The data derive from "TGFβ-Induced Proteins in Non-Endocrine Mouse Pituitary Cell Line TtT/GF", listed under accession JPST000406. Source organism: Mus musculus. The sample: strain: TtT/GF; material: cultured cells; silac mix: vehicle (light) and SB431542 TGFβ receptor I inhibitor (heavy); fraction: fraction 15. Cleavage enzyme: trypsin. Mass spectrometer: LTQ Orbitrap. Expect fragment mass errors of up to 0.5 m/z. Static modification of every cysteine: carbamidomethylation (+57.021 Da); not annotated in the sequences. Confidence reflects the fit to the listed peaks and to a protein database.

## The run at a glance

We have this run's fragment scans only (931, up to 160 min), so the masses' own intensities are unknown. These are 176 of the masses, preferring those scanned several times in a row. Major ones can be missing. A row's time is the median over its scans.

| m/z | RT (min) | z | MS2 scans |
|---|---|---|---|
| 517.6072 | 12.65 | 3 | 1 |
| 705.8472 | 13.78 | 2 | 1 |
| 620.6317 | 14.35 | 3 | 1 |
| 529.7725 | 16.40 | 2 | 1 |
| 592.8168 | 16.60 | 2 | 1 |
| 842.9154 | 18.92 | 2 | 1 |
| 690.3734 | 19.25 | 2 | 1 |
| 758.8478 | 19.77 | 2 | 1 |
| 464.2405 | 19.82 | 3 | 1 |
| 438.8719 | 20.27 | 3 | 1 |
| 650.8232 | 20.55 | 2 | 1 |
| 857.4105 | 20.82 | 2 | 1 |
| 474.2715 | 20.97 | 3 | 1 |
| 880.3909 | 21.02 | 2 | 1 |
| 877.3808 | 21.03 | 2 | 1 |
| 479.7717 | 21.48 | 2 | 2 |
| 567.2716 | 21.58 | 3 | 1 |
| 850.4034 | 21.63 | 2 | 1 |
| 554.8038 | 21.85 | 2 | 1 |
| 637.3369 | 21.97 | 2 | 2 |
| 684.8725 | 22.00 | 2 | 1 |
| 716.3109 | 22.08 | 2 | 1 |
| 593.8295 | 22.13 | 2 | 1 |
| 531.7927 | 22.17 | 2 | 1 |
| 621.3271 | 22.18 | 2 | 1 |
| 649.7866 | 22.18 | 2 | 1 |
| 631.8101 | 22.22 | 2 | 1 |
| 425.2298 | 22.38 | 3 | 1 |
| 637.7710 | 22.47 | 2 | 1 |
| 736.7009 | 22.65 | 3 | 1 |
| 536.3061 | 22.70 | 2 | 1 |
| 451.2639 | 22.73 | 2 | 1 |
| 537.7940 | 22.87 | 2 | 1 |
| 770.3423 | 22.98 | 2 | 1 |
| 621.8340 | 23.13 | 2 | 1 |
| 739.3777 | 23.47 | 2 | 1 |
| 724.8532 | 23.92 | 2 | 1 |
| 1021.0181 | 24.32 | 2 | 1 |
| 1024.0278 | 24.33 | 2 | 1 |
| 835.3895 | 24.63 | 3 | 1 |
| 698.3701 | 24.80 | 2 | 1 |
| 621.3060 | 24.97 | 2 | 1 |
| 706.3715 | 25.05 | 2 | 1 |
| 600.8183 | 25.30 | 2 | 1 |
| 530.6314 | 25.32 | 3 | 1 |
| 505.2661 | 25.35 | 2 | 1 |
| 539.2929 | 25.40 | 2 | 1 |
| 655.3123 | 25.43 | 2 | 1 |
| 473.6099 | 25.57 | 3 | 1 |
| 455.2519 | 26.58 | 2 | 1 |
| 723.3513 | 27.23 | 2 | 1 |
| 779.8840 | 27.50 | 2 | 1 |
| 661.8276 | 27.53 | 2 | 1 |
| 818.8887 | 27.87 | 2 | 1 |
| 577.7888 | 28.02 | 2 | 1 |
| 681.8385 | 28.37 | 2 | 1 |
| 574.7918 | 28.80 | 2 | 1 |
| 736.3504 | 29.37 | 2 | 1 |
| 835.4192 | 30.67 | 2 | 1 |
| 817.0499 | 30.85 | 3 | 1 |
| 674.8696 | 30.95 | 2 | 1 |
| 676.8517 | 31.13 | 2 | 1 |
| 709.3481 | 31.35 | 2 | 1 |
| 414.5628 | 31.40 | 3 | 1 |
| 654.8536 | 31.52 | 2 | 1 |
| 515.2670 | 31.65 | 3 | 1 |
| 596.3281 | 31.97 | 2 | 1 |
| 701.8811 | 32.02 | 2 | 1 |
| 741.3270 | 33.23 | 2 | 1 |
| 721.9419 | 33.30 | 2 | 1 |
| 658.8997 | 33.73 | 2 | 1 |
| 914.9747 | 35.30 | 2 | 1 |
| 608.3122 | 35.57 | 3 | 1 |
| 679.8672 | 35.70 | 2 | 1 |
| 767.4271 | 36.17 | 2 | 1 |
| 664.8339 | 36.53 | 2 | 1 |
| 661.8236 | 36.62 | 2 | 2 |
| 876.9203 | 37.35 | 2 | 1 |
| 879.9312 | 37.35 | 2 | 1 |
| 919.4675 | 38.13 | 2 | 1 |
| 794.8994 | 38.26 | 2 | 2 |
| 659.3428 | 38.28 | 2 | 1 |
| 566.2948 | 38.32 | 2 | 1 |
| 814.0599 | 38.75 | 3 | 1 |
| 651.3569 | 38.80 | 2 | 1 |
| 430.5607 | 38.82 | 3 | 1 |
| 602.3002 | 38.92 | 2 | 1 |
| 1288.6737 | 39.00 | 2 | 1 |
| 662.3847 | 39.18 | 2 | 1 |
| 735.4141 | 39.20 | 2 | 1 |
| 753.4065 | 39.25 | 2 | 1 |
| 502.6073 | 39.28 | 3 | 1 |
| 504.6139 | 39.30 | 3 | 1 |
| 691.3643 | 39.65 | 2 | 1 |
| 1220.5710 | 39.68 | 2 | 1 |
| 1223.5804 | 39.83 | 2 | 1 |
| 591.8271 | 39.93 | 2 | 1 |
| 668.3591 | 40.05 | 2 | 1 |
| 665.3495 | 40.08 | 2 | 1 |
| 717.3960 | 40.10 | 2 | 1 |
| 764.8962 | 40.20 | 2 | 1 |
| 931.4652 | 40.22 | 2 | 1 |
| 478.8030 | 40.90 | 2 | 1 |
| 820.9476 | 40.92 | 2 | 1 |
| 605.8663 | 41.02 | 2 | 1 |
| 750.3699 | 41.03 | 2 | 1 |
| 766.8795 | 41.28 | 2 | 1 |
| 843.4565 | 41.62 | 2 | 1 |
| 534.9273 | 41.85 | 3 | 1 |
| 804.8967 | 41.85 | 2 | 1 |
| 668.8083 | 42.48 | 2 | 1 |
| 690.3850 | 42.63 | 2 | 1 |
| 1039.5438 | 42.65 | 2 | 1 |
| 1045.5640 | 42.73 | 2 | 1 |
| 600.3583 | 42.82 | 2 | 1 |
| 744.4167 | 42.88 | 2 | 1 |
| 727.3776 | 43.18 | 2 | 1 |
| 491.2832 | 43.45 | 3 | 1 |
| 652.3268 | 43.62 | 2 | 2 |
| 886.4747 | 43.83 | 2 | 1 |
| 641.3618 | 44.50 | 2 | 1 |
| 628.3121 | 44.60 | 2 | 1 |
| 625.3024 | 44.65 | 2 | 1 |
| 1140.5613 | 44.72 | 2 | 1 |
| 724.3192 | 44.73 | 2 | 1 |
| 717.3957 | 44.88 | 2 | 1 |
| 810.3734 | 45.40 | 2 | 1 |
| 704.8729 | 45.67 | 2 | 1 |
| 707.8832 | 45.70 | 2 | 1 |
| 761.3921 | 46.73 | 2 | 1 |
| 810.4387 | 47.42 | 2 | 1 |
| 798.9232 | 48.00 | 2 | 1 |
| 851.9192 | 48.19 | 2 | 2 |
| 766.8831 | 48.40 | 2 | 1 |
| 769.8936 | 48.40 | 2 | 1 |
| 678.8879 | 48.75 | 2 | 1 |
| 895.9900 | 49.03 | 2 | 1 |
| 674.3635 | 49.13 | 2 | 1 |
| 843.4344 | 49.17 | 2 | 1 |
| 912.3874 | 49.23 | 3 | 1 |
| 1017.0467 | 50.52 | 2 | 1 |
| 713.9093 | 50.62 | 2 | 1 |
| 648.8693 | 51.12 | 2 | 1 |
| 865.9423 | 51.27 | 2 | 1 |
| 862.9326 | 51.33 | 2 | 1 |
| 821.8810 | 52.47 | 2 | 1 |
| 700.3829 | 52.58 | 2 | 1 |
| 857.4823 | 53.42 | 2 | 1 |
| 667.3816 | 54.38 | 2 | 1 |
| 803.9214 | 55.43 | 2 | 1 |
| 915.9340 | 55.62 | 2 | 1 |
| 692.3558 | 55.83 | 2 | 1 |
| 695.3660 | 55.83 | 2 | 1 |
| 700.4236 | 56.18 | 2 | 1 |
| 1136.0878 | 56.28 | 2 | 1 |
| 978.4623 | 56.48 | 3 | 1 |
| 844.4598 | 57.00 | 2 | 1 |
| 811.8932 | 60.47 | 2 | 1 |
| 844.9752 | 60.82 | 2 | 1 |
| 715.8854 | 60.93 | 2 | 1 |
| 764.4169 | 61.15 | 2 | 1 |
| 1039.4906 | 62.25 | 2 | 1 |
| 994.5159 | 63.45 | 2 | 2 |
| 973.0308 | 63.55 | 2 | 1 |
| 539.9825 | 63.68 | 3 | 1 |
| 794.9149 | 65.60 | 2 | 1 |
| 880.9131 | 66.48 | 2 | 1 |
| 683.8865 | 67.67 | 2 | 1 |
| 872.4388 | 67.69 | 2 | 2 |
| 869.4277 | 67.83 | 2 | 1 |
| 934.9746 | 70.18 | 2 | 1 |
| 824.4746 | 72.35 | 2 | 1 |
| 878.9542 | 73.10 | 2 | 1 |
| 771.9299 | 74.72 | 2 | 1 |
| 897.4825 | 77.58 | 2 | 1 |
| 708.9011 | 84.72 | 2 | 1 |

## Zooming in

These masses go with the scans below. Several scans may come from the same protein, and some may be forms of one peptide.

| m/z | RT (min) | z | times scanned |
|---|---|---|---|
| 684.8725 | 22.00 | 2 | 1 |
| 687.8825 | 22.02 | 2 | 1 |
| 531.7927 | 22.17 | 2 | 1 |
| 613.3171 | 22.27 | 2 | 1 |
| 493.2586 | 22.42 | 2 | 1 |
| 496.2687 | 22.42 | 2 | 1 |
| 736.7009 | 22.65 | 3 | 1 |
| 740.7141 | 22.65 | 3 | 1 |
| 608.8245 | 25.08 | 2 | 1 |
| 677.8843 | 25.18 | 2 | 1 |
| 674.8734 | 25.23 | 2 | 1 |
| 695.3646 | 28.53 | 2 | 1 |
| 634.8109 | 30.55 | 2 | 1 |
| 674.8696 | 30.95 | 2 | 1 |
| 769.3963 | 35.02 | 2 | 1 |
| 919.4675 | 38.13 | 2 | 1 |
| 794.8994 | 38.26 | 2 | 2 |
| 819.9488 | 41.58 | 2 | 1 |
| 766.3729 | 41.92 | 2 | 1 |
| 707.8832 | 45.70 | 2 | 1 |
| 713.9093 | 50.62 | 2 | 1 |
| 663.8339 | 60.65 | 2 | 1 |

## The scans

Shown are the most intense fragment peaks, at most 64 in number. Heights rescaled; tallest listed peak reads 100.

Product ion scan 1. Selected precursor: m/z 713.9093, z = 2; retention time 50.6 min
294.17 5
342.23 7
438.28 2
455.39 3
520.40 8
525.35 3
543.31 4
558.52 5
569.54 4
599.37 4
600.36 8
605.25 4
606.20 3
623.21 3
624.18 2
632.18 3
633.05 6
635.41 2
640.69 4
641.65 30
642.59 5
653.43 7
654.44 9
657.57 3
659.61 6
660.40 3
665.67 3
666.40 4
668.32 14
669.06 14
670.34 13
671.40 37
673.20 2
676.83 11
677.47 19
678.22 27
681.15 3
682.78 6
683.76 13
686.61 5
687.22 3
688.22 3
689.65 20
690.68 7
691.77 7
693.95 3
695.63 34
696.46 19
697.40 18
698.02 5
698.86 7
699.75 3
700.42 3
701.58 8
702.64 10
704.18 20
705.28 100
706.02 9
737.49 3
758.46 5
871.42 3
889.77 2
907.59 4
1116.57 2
Proposed peptide: QLLNSITHPEIR(+6) - 98%
Marked peaks: 705.28 prec-18^2+, 520.40 y4, 758.46 y6, 294.17 y2, 907.59 b8, 657.57 y5, 871.42 y7, 1116.57 b10-17

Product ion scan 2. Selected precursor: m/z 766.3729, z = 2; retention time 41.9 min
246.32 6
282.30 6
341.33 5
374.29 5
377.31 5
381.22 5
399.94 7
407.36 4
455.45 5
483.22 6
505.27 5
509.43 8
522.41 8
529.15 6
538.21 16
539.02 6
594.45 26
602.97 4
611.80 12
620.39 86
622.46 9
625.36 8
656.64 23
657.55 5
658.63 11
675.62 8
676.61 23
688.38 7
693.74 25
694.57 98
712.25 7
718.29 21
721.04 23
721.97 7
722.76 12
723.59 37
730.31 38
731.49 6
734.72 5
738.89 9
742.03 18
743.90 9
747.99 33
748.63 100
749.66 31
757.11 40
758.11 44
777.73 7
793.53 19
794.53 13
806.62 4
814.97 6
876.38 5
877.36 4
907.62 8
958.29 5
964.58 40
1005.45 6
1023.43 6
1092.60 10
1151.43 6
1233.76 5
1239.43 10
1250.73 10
Proposed peptide: YEFQGNHFQVTR(+6) - 99%
Marked peaks: 620.39 y10^2+, 757.11 prec-18^2+, 964.58 y8, 656.64 y5, 793.53 y6, 1092.60 y9, 1250.73 b10, 625.36 b5, 509.43 y4, 907.62 y7, 1151.43 b9, 282.30 y2, 1023.43 b8, 1005.45 b8-18, 381.22 y3, 657.55 y5 isotope, 876.38 b7

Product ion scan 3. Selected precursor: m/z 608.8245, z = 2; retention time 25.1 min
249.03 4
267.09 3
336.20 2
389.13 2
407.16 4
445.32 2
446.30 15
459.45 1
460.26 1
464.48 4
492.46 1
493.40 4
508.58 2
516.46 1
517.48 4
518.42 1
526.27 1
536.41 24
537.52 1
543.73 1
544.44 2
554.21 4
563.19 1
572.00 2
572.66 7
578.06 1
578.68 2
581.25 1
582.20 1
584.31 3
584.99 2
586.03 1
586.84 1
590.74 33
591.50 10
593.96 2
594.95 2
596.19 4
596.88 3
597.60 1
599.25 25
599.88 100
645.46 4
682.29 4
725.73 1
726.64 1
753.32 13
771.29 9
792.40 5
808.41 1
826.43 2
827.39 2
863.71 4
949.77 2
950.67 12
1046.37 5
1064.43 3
Proposed peptide: EHSAFQAPPVK(+6) - 99%
Marked peaks: 599.88 prec-18^2+, 446.30 y4, 753.32 b7-18, 950.67 y9, 771.29 b7, 792.40 y7, 249.03 b2-18, 517.48 y5, 645.46 y6, 554.21 b5-18, 682.29 b6-18, 407.16 b4-18, 863.71 y8, 267.09 b2, 1064.43 b10, 518.42 y5 isotope

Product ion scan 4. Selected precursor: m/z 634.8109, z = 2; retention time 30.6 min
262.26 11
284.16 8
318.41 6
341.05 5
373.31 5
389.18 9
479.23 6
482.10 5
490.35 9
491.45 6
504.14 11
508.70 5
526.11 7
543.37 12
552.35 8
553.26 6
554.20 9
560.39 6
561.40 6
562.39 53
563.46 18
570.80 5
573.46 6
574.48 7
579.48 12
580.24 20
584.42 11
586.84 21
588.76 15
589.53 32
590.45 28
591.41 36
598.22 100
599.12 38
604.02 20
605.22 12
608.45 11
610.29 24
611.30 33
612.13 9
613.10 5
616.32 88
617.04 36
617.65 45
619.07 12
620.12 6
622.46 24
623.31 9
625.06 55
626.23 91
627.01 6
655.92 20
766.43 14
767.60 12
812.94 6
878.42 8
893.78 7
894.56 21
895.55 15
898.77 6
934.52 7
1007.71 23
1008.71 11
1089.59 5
Proposed peptide: TCIQEFTAHR(+6) - 80%
Marked peaks: 626.23 prec-18^2+, 1007.71 y8, 894.56 y7, 895.55 y7 isotope, 766.43 y6, 1008.71 y8 isotope, 584.42 y9^2+, 262.26 b2, 490.35 y4, 389.18 y3, 934.52 b8-17, 318.41 y2

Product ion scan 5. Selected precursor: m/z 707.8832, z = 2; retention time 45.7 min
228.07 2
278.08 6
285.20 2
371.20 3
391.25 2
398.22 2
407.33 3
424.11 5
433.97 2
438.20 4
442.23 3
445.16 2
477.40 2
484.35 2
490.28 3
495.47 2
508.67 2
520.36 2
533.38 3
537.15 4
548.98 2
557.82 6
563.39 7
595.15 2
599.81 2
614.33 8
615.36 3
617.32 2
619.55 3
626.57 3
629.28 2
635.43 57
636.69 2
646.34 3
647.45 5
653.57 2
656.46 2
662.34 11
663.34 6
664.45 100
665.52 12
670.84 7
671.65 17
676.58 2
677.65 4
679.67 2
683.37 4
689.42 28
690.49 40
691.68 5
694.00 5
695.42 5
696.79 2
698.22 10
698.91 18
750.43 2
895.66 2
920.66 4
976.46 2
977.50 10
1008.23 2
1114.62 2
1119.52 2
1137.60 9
Proposed peptide: GSGVHGGLMVLEPR(+6) - 99%
Marked peaks: 698.91 prec-18^2+, 977.50 y9, 1137.60 b12, 278.08 y2, 557.82 y10^2+, 647.45 b8-18, 920.66 y8, 438.20 b5, 619.55 y5, 407.33 y3, 520.36 y4, 895.66 b10, 477.40 b6-18, 750.43 y6

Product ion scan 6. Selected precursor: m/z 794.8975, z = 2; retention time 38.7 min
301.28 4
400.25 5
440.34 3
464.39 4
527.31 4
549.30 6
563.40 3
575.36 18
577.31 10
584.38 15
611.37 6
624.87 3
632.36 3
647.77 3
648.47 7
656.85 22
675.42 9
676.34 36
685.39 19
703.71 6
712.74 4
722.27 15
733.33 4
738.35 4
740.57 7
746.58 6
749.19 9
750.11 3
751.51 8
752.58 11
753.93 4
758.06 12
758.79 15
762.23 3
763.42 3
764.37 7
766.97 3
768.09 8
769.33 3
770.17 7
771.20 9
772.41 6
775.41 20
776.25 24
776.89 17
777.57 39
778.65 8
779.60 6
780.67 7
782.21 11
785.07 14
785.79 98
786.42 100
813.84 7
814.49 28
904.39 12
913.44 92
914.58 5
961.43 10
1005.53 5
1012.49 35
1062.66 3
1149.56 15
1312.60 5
Proposed peptide: IYYHVVETGSMGAR(+6) - 99%
Marked peaks: 785.79 prec-18^2+, 913.44 y9, 676.34 b5, 1012.49 y10, 814.49 y8, 656.85 y12^2+, 775.41 b6, 685.39 y7, 575.36 y11^2+ or b10^2+, 1149.56 y11 or b10, 584.38 y6, 904.39 b7, 577.31 b4, 549.30 a4, 914.58 y9 isotope, 1312.60 y12, 1005.53 b8, 527.31 y5, 738.35 y13^2+, 1062.66 b9

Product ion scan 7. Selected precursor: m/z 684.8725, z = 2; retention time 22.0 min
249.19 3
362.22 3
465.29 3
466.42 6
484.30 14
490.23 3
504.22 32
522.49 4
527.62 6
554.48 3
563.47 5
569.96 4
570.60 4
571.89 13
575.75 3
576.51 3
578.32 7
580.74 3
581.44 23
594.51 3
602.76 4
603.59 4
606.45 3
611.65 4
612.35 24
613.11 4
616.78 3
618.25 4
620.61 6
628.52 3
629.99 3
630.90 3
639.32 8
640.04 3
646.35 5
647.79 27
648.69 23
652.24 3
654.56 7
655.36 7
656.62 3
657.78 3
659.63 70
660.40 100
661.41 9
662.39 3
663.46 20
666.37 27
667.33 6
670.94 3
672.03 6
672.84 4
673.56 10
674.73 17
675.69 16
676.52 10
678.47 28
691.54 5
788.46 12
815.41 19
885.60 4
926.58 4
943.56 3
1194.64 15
Proposed peptide: LLAQQHPPPPDR - 99%
Marked peaks: 660.40 y6-18, 678.47 y6, 581.44 y5, 663.46 a6, 815.41 y7, 1194.64 b11, 484.30 y4, 571.89 y10^2+, 788.46 b7, 673.56 b6-18, 661.41 y6-18 isotope, 691.54 b6, 885.60 b8, 554.48 b5, 943.56 y8

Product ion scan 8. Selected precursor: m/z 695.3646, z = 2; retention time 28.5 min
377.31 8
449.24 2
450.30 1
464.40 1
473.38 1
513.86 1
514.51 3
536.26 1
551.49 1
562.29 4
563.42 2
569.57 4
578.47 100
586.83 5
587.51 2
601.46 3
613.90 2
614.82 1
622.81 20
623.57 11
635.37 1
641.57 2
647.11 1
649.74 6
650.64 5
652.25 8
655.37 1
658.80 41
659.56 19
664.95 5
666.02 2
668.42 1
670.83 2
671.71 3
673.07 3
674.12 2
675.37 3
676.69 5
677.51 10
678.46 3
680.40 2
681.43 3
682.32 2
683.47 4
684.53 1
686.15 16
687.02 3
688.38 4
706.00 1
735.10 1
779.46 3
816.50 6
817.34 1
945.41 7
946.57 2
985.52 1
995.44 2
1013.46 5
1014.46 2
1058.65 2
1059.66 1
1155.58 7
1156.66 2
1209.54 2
Proposed peptide: SFPIEQSSHPVR(+6) - 99%
Marked peaks: 578.47 y10^2+, 686.15 prec-18^2+, 377.31 y3, 945.41 y8, 1155.58 y10, 816.50 y7, 1013.46 b9, 688.38 y6, 601.46 y5, 1014.46 b9 isotope, 995.44 b9-18, 946.57 y8 isotope, 1156.66 y10 isotope, 817.34 y7 isotope

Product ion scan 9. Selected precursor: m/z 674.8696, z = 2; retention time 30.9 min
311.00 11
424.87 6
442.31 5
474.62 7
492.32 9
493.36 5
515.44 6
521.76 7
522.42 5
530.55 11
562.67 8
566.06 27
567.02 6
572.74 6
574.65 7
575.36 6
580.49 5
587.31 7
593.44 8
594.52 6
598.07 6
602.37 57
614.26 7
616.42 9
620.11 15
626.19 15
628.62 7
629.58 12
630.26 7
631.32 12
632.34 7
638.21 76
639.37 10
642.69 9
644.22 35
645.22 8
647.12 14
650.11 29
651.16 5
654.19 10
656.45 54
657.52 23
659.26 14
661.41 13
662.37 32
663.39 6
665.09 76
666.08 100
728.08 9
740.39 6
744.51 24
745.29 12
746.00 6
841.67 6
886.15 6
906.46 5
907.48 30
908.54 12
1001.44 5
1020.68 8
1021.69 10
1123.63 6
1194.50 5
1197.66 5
Proposed peptide: EAQLYAAQAHLK(+6) - 85%
Marked peaks: 666.08 prec-18^2+, 602.37 y5, 907.48 y8, 744.51 y7, 659.26 b6-17, 908.54 y8 isotope, 311.00 b3-18, 1020.68 y9, 587.31 b5-18, 442.31 b4

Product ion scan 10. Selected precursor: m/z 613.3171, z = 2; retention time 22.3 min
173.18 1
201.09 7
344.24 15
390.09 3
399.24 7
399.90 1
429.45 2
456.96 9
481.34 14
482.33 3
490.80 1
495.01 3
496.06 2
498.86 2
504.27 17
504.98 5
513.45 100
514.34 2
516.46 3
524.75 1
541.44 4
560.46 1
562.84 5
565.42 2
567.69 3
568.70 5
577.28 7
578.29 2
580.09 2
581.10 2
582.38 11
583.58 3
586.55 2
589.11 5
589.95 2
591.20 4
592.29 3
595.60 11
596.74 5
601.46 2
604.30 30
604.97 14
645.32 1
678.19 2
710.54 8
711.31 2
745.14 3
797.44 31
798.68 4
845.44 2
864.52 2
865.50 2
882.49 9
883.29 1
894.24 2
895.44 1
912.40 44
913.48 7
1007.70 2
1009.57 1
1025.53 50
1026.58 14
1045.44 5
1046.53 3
Proposed peptide: TVIDSQTHYR(+6) - 99%
Marked peaks: 513.45 y8^2+, 1025.53 y8, 912.40 y7, 797.44 y6, 604.30 prec-18^2+, 504.27 y8-18^2+, 344.24 y2, 1026.58 y8 isotope, 481.34 y3, 582.38 y4, 882.49 b8, 456.96 y7^2+, 710.54 y5, 399.24 y6^2+, 201.09 b2, 913.48 y7 isotope, 1045.44 b9, 562.84 y9^2+, 482.33 y3 isotope, 1046.53 b9 isotope, 865.50 b8-17, 565.42 y4-17

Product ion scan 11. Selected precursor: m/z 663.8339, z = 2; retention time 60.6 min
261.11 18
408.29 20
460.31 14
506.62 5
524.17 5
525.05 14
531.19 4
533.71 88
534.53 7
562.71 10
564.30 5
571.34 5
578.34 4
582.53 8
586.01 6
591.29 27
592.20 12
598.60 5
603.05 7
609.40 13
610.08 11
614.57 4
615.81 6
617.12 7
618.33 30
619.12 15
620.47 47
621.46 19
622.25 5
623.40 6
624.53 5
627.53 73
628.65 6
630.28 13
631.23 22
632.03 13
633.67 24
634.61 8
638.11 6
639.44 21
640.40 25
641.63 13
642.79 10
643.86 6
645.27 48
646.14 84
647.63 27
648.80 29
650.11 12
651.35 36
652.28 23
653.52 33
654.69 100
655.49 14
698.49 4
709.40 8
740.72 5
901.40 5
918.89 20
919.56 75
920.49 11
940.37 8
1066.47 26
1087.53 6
Proposed peptide: MEFPLNAHFSK(+6) - 99%
Marked peaks: 654.69 prec-18^2+, 533.71 y9^2+, 919.56 y8, 618.33 b5, 1066.47 y9, 408.29 b3, 261.11 b2, 460.31 y8^2+, 920.49 y8 isotope, 940.37 b8, 709.40 y6, 1087.53 b9, 578.34 y5-17

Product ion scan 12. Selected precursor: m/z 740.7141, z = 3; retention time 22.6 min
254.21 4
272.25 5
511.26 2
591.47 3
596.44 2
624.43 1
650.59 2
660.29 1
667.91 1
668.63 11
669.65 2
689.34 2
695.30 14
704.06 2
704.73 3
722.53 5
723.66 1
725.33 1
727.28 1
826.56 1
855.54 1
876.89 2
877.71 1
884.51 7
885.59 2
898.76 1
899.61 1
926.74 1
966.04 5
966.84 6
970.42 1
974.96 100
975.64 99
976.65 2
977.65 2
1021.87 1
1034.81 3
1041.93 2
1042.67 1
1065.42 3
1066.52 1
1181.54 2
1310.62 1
Proposed peptide: HK(+6)PVTNQVECHPYLTQEK(+6) - 99%
Marked peaks: 974.96 y16^2+, 695.30 y17^3+, 668.63 b11^2+, 884.51 y7, 966.04 y16-18^2+, 272.25 b2, 254.21 b2-18, 1034.81 b17^2+, 650.59 y16^3+, 876.89 y14^2+, 885.59 y7 isotope, 1310.62 y10

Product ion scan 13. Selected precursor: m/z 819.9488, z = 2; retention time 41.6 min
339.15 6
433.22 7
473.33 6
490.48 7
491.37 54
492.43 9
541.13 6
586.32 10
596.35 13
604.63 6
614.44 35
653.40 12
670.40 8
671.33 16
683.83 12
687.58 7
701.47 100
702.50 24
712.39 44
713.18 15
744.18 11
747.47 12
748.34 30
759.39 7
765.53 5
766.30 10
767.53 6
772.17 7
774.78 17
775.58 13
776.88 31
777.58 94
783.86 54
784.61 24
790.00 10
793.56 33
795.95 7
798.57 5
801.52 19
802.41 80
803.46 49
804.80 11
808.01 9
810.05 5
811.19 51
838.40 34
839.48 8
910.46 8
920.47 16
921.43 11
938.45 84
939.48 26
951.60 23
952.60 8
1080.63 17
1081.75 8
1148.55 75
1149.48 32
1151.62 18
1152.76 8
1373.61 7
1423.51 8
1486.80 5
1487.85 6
Proposed peptide: SQGSQAELHPLPQLK(+6) - 99%
Marked peaks: 701.47 y6, 938.45 b9, 1148.55 b11, 491.37 y4, 811.19 prec-18^2+, 712.39 y13^2+, 838.40 y7, 1149.48 b11 isotope, 776.88 y14^2+, 939.48 b9 isotope, 702.50 y6 isotope, 951.60 y8, 801.52 b8, 1151.62 y10, 1080.63 y9, 920.47 b9-18, 671.33 b7-17, 683.83 y12^2+, 744.18 b14^2+, 586.32 y5-18, 492.43 y4 isotope, 1081.75 y9 isotope, 952.60 y8 isotope, 839.48 y7 isotope, 1152.76 y10 isotope, 910.46 a9, 687.58 b13^2+, 1373.61 b13, 1487.85 b14 isotope, 473.33 y4-18, 1486.80 b14

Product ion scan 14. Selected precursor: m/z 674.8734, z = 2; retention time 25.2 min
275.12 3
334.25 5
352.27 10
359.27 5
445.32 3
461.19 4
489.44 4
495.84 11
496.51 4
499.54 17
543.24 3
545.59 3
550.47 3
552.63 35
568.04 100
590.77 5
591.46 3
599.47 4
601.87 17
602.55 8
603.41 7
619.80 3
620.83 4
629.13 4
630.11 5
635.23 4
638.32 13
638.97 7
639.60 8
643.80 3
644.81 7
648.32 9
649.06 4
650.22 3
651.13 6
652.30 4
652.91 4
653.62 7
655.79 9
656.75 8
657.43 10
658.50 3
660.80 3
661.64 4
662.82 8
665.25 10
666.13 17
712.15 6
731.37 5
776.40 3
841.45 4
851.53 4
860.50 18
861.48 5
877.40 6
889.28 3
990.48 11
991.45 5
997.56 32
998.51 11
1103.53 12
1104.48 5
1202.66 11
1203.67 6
Proposed peptide: TLHHECVILVK - 99%
Marked peaks: 568.04 y9^2+, 552.63 b9^2+, 997.56 y8, 860.50 y7, 666.13 prec-18^2+, 499.54 y8^2+, 601.87 b10^2+, 1103.53 b9, 495.84 b8^2+, 998.51 y8 isotope, 1202.66 b10, 990.48 b8, 352.27 b3, 877.40 b7, 1203.67 b10 isotope, 1104.48 b9 isotope, 861.48 y7 isotope, 359.27 y3, 731.37 y6, 334.25 b3-18, 991.45 b8 isotope, 461.19 a4

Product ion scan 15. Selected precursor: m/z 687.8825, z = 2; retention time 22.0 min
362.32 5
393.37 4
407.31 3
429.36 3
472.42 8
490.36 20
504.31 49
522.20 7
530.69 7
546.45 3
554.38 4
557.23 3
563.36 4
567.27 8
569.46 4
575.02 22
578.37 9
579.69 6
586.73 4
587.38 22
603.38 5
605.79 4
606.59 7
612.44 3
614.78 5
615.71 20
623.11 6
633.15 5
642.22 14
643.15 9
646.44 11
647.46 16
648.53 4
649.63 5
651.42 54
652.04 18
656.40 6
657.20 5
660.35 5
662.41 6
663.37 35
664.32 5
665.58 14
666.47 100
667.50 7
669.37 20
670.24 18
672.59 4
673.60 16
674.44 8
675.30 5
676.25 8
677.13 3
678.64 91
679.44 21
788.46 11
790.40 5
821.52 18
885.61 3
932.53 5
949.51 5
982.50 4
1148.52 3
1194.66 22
Relative to scan 7, the neutral mass is about 6.02 Da heavier. Shared peaks include scan 7's b5, b7, b8 and b11. Moved by the same mass, divided by the ion's charge: scan 7's y4 to 490.36, y5 to 587.38, y7 to 821.52, y8 to 949.51, y10^2+ to 575.02.
Proposed peptide: LLAQQHPPPPDR(+6) - 99%
Marked peaks: 678.64 prec-18^2+, 1194.66 b11, 575.02 y10^2+, 587.38 y5, 490.36 y4, 821.52 y7, 788.46 b7, 949.51 y8, 932.53 y8-17, 569.46 y5-18, 982.50 b9, 554.38 b5, 393.37 y3, 885.61 b8

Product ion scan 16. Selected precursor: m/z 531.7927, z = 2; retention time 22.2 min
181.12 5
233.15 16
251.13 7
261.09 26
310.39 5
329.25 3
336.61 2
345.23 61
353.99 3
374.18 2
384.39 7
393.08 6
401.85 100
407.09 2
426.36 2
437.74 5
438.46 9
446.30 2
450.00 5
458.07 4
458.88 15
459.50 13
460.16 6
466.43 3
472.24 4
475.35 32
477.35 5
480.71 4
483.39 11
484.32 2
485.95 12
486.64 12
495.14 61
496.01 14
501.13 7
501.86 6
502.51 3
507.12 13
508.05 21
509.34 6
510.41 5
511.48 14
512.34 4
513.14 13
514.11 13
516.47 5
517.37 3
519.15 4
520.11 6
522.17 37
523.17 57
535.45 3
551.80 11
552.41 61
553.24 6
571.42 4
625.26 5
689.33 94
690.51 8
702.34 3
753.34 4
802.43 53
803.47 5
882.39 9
Proposed peptide: LFIHNQER(+6) - 99%
Marked peaks: 401.85 y6^2+, 689.33 y5, 345.23 y5^2+, 552.41 y4, 523.17 prec-18^2+, 802.43 y6, 475.35 y7^2+, 261.09 b2, 233.15 a2, 511.48 b4, 483.39 a4, 438.46 y3, 882.39 b7, 690.51 y5 isotope, 553.24 y4 isotope, 625.26 b5, 803.47 y6 isotope, 181.12 y1, 753.34 b6, 512.34 b4 isotope, 374.18 b3

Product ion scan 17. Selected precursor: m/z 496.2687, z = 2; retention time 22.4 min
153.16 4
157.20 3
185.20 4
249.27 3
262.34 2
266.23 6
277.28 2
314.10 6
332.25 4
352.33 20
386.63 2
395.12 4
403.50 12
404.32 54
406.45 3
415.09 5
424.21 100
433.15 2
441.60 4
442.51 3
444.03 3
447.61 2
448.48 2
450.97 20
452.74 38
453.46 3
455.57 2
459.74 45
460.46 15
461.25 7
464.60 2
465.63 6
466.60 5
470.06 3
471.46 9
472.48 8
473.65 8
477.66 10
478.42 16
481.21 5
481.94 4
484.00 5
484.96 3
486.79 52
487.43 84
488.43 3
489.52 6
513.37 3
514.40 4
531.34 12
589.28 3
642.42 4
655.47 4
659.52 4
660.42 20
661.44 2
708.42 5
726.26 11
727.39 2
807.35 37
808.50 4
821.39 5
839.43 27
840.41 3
Proposed peptide: SPFEQHIK(+6) - 99%
Marked peaks: 487.43 prec-18^2+, 404.32 y6^2+, 452.74 y7^2+, 807.35 y6, 839.43 b7, 660.42 y5, 531.34 y4, 726.26 b6, 461.25 b4, 314.10 b3-18, 266.23 y2, 821.39 b7-18, 708.42 b6-18, 514.40 y4-17, 185.20 b2, 642.42 y5-18, 153.16 y1, 332.25 b3, 808.50 y6 isotope, 840.41 b7 isotope, 513.37 y4-18, 157.20 a2, 589.28 b5, 249.27 y2-17, 661.44 y5 isotope, 727.39 b6 isotope, 433.15 a4

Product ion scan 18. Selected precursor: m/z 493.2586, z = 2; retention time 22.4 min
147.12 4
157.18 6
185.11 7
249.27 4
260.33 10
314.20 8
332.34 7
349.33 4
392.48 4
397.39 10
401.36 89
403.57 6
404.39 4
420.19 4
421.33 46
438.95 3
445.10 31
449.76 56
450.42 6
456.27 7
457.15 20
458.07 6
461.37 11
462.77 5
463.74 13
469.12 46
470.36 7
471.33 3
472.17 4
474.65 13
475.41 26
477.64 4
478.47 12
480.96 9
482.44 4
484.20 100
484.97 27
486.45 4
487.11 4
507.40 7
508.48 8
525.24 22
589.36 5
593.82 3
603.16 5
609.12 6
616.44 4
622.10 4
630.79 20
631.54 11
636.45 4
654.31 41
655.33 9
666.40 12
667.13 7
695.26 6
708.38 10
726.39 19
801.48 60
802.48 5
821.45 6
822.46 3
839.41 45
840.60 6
Compared with scan 17, this peptide measures about 6.02 Da lighter. The peaks in common include scan 17's b2, b3, b4, b5, b6 and b7. Shifted by that mass: scan 17's y1 to 147.12, y2 to 260.33, y4 to 525.24, y5 to 654.31, y6 to 801.48.
Proposed peptide: SPFEQHIK - 99%
Marked peaks: 484.20 prec-18^2+, 401.36 y6^2+, 801.48 y6, 449.76 y7^2+, 839.41 b7, 654.31 y5, 525.24 y4, 726.39 b6, 461.37 b4, 260.33 y2, 397.39 y3, 708.38 b6-18, 655.33 y5 isotope, 314.20 b3-18, 332.34 b3, 185.11 b2, 157.18 a2, 821.45 b7-18, 840.60 b7 isotope, 802.48 y6 isotope, 589.36 b5, 147.12 y1, 636.45 y5-18

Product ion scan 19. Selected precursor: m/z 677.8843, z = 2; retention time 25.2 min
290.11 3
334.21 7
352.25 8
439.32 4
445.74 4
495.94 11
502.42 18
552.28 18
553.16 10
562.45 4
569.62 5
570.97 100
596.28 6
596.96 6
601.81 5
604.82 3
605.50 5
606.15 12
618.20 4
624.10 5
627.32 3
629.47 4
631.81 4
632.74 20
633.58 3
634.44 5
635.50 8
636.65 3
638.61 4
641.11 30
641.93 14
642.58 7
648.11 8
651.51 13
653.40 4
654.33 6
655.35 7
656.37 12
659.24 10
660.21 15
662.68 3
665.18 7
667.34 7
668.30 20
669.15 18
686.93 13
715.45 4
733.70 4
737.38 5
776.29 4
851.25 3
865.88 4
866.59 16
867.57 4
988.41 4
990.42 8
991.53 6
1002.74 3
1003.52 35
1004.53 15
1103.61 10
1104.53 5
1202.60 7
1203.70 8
Compared with scan 14, this peptide measures about 6.02 Da heavier. Shared peaks include scan 14's b3, b8, b8^2+, b9, b9^2+ and b10. Moved by the same mass, divided by the ion's charge: scan 14's y7 to 866.59, y8 to 1003.52, y8^2+ to 502.42, y9^2+ to 570.97.
Proposed peptide: TLHHECVILVK(+6) - 99%
Marked peaks: 570.97 y9^2+, 1003.52 y8, 552.28 b9^2+, 502.42 y8^2+, 866.59 y7, 1004.53 y8 isotope, 495.94 b8^2+, 1103.61 b9, 990.42 b8, 352.25 b3, 1202.60 b10, 334.21 b3-18, 1104.53 b9 isotope, 867.57 y7 isotope

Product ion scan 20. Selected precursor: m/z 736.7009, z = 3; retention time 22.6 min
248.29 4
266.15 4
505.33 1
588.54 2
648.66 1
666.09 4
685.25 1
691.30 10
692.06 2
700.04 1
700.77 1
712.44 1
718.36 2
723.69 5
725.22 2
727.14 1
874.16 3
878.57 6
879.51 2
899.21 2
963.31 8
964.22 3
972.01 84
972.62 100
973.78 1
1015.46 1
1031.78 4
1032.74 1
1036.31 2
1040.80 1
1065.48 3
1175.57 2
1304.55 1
Proposed peptide: HKPVTNQVECHPYLTQEK - 99%
Marked peaks: 972.01 y16^2+, 691.30 y17^3+, 878.57 y7, 666.09 b11^2+, 266.15 b2, 248.29 b2-18, 1031.78 b17^2+, 874.16 y14^2+, 879.51 y7 isotope, 1304.55 y10

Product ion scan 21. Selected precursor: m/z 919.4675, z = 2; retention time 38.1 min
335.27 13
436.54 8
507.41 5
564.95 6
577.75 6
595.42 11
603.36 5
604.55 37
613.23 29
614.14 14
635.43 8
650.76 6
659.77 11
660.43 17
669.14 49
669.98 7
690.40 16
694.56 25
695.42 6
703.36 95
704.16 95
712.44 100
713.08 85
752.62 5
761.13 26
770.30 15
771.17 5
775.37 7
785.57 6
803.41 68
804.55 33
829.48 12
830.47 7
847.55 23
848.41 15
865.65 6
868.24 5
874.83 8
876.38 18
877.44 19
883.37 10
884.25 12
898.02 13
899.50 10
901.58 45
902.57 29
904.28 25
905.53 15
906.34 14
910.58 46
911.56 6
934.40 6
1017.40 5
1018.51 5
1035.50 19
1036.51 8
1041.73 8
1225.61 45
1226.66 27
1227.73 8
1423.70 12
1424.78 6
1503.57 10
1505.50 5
Proposed peptide: IWDPTPSHTPAGAATPGR(+6) - 99%
Marked peaks: 712.44 y15^2+, 703.36 y15-18^2+, 803.41 y9, 910.58 prec-18^2+, 1225.61 y13, 804.55 y9 isotope, 613.23 b5, 1226.66 y13 isotope, 1035.50 b9, 614.14 b5 isotope, 335.27 y3, 1423.70 y15, 829.48 b17^2+, 1503.57 b15, 1036.51 b9 isotope, 635.43 y7, 564.95 y12^2+, 934.40 b8, 1424.78 y15 isotope, 1017.40 b9-18, 507.41 y5

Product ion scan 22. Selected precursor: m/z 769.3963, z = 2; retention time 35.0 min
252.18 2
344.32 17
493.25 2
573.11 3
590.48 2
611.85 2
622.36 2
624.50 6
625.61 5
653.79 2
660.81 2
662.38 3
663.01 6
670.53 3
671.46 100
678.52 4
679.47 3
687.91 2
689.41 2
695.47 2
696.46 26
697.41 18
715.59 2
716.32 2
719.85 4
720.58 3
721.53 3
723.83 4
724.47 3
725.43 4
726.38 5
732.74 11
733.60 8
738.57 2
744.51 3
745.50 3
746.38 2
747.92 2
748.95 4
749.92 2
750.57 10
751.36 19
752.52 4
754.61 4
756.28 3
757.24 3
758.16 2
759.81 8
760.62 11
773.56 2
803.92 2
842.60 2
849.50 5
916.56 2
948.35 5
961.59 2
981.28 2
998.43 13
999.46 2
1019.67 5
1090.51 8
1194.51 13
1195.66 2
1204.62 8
Proposed peptide: VPHNAAVQVYDYR(+6) - 99%
Marked peaks: 671.46 y11^2+ or b7-18, 344.32 y2, 1194.51 b11, 760.62 prec-18^2+, 1204.62 y10, 1090.51 y9, 1019.67 y8, 948.35 y7, 849.50 y6, 719.85 y12^2+, 1195.66 b11 isotope, 622.36 y4, 689.41 b7, 916.56 b9

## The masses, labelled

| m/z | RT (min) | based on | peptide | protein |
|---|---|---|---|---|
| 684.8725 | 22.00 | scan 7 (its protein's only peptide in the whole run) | LLAQQHPPPPDR | Prrc2c (rests on one peptide) |
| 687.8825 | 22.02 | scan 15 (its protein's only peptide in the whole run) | LLAQQHPPPPDR(+6) | Prrc2c (rests on one peptide) |
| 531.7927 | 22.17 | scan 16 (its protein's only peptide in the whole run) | LFIHNQER(+6) | Plod1 (rests on one peptide) |
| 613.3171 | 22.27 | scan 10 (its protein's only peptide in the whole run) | TVIDSQTHYR(+6) | Tmed3 (rests on one peptide) |
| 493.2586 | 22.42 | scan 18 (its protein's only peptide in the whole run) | SPFEQHIK | Fam3c (rests on one peptide) |
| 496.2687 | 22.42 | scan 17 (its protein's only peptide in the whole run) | SPFEQHIK(+6) | Fam3c (rests on one peptide) |
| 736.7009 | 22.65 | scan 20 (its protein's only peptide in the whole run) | HKPVTNQVECHPYLTQEK | Akr1b8 (rests on one peptide) |
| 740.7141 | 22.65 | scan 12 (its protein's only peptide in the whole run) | HK(+6)PVTNQVECHPYLTQEK(+6) | Akr1b8 (rests on one peptide) |
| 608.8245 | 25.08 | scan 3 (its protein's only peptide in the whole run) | EHSAFQAPPVK(+6) | Tram1 (rests on one peptide) |
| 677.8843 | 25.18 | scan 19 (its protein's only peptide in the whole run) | TLHHECVILVK(+6) | Nudt5 (rests on one peptide) |
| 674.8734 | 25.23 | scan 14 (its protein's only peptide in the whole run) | TLHHECVILVK | Nudt5 (rests on one peptide) |
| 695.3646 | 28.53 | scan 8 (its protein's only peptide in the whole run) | SFPIEQSSHPVR(+6) | Wdr13 (rests on one peptide) |
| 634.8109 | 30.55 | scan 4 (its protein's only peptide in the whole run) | TCIQEFTAHR(+6) (uncertain) | Strn, if the peptide is right (rests on one peptide) |
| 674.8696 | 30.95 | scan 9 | EAQLYAAQAHLK(+6) | Nasp |
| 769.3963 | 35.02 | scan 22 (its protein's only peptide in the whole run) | VPHNAAVQVYDYR(+6) | Mvp (rests on one peptide) |
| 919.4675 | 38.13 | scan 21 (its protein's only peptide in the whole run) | IWDPTPSHTPAGAATPGR(+6) | Sf3b1 (rests on one peptide) |
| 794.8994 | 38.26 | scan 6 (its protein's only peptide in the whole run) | IYYHVVETGSMGAR(+6) | Tm9sf2 (rests on one peptide) |
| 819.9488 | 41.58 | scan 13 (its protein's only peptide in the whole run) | SQGSQAELHPLPQLK(+6) | Ppp2r5a (rests on one peptide) |
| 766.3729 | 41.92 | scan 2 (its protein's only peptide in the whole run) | YEFQGNHFQVTR(+6) | Dpp3 (rests on one peptide) |
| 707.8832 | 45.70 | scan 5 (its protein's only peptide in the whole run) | GSGVHGGLMVLEPR(+6) | Ppfibp1 (rests on one peptide) |
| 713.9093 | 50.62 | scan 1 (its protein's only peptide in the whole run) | QLLNSITHPEIR(+6) | Dcakd (rests on one peptide) |
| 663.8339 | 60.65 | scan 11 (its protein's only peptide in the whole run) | MEFPLNAHFSK(+6) | Col6a3 (rests on one peptide) |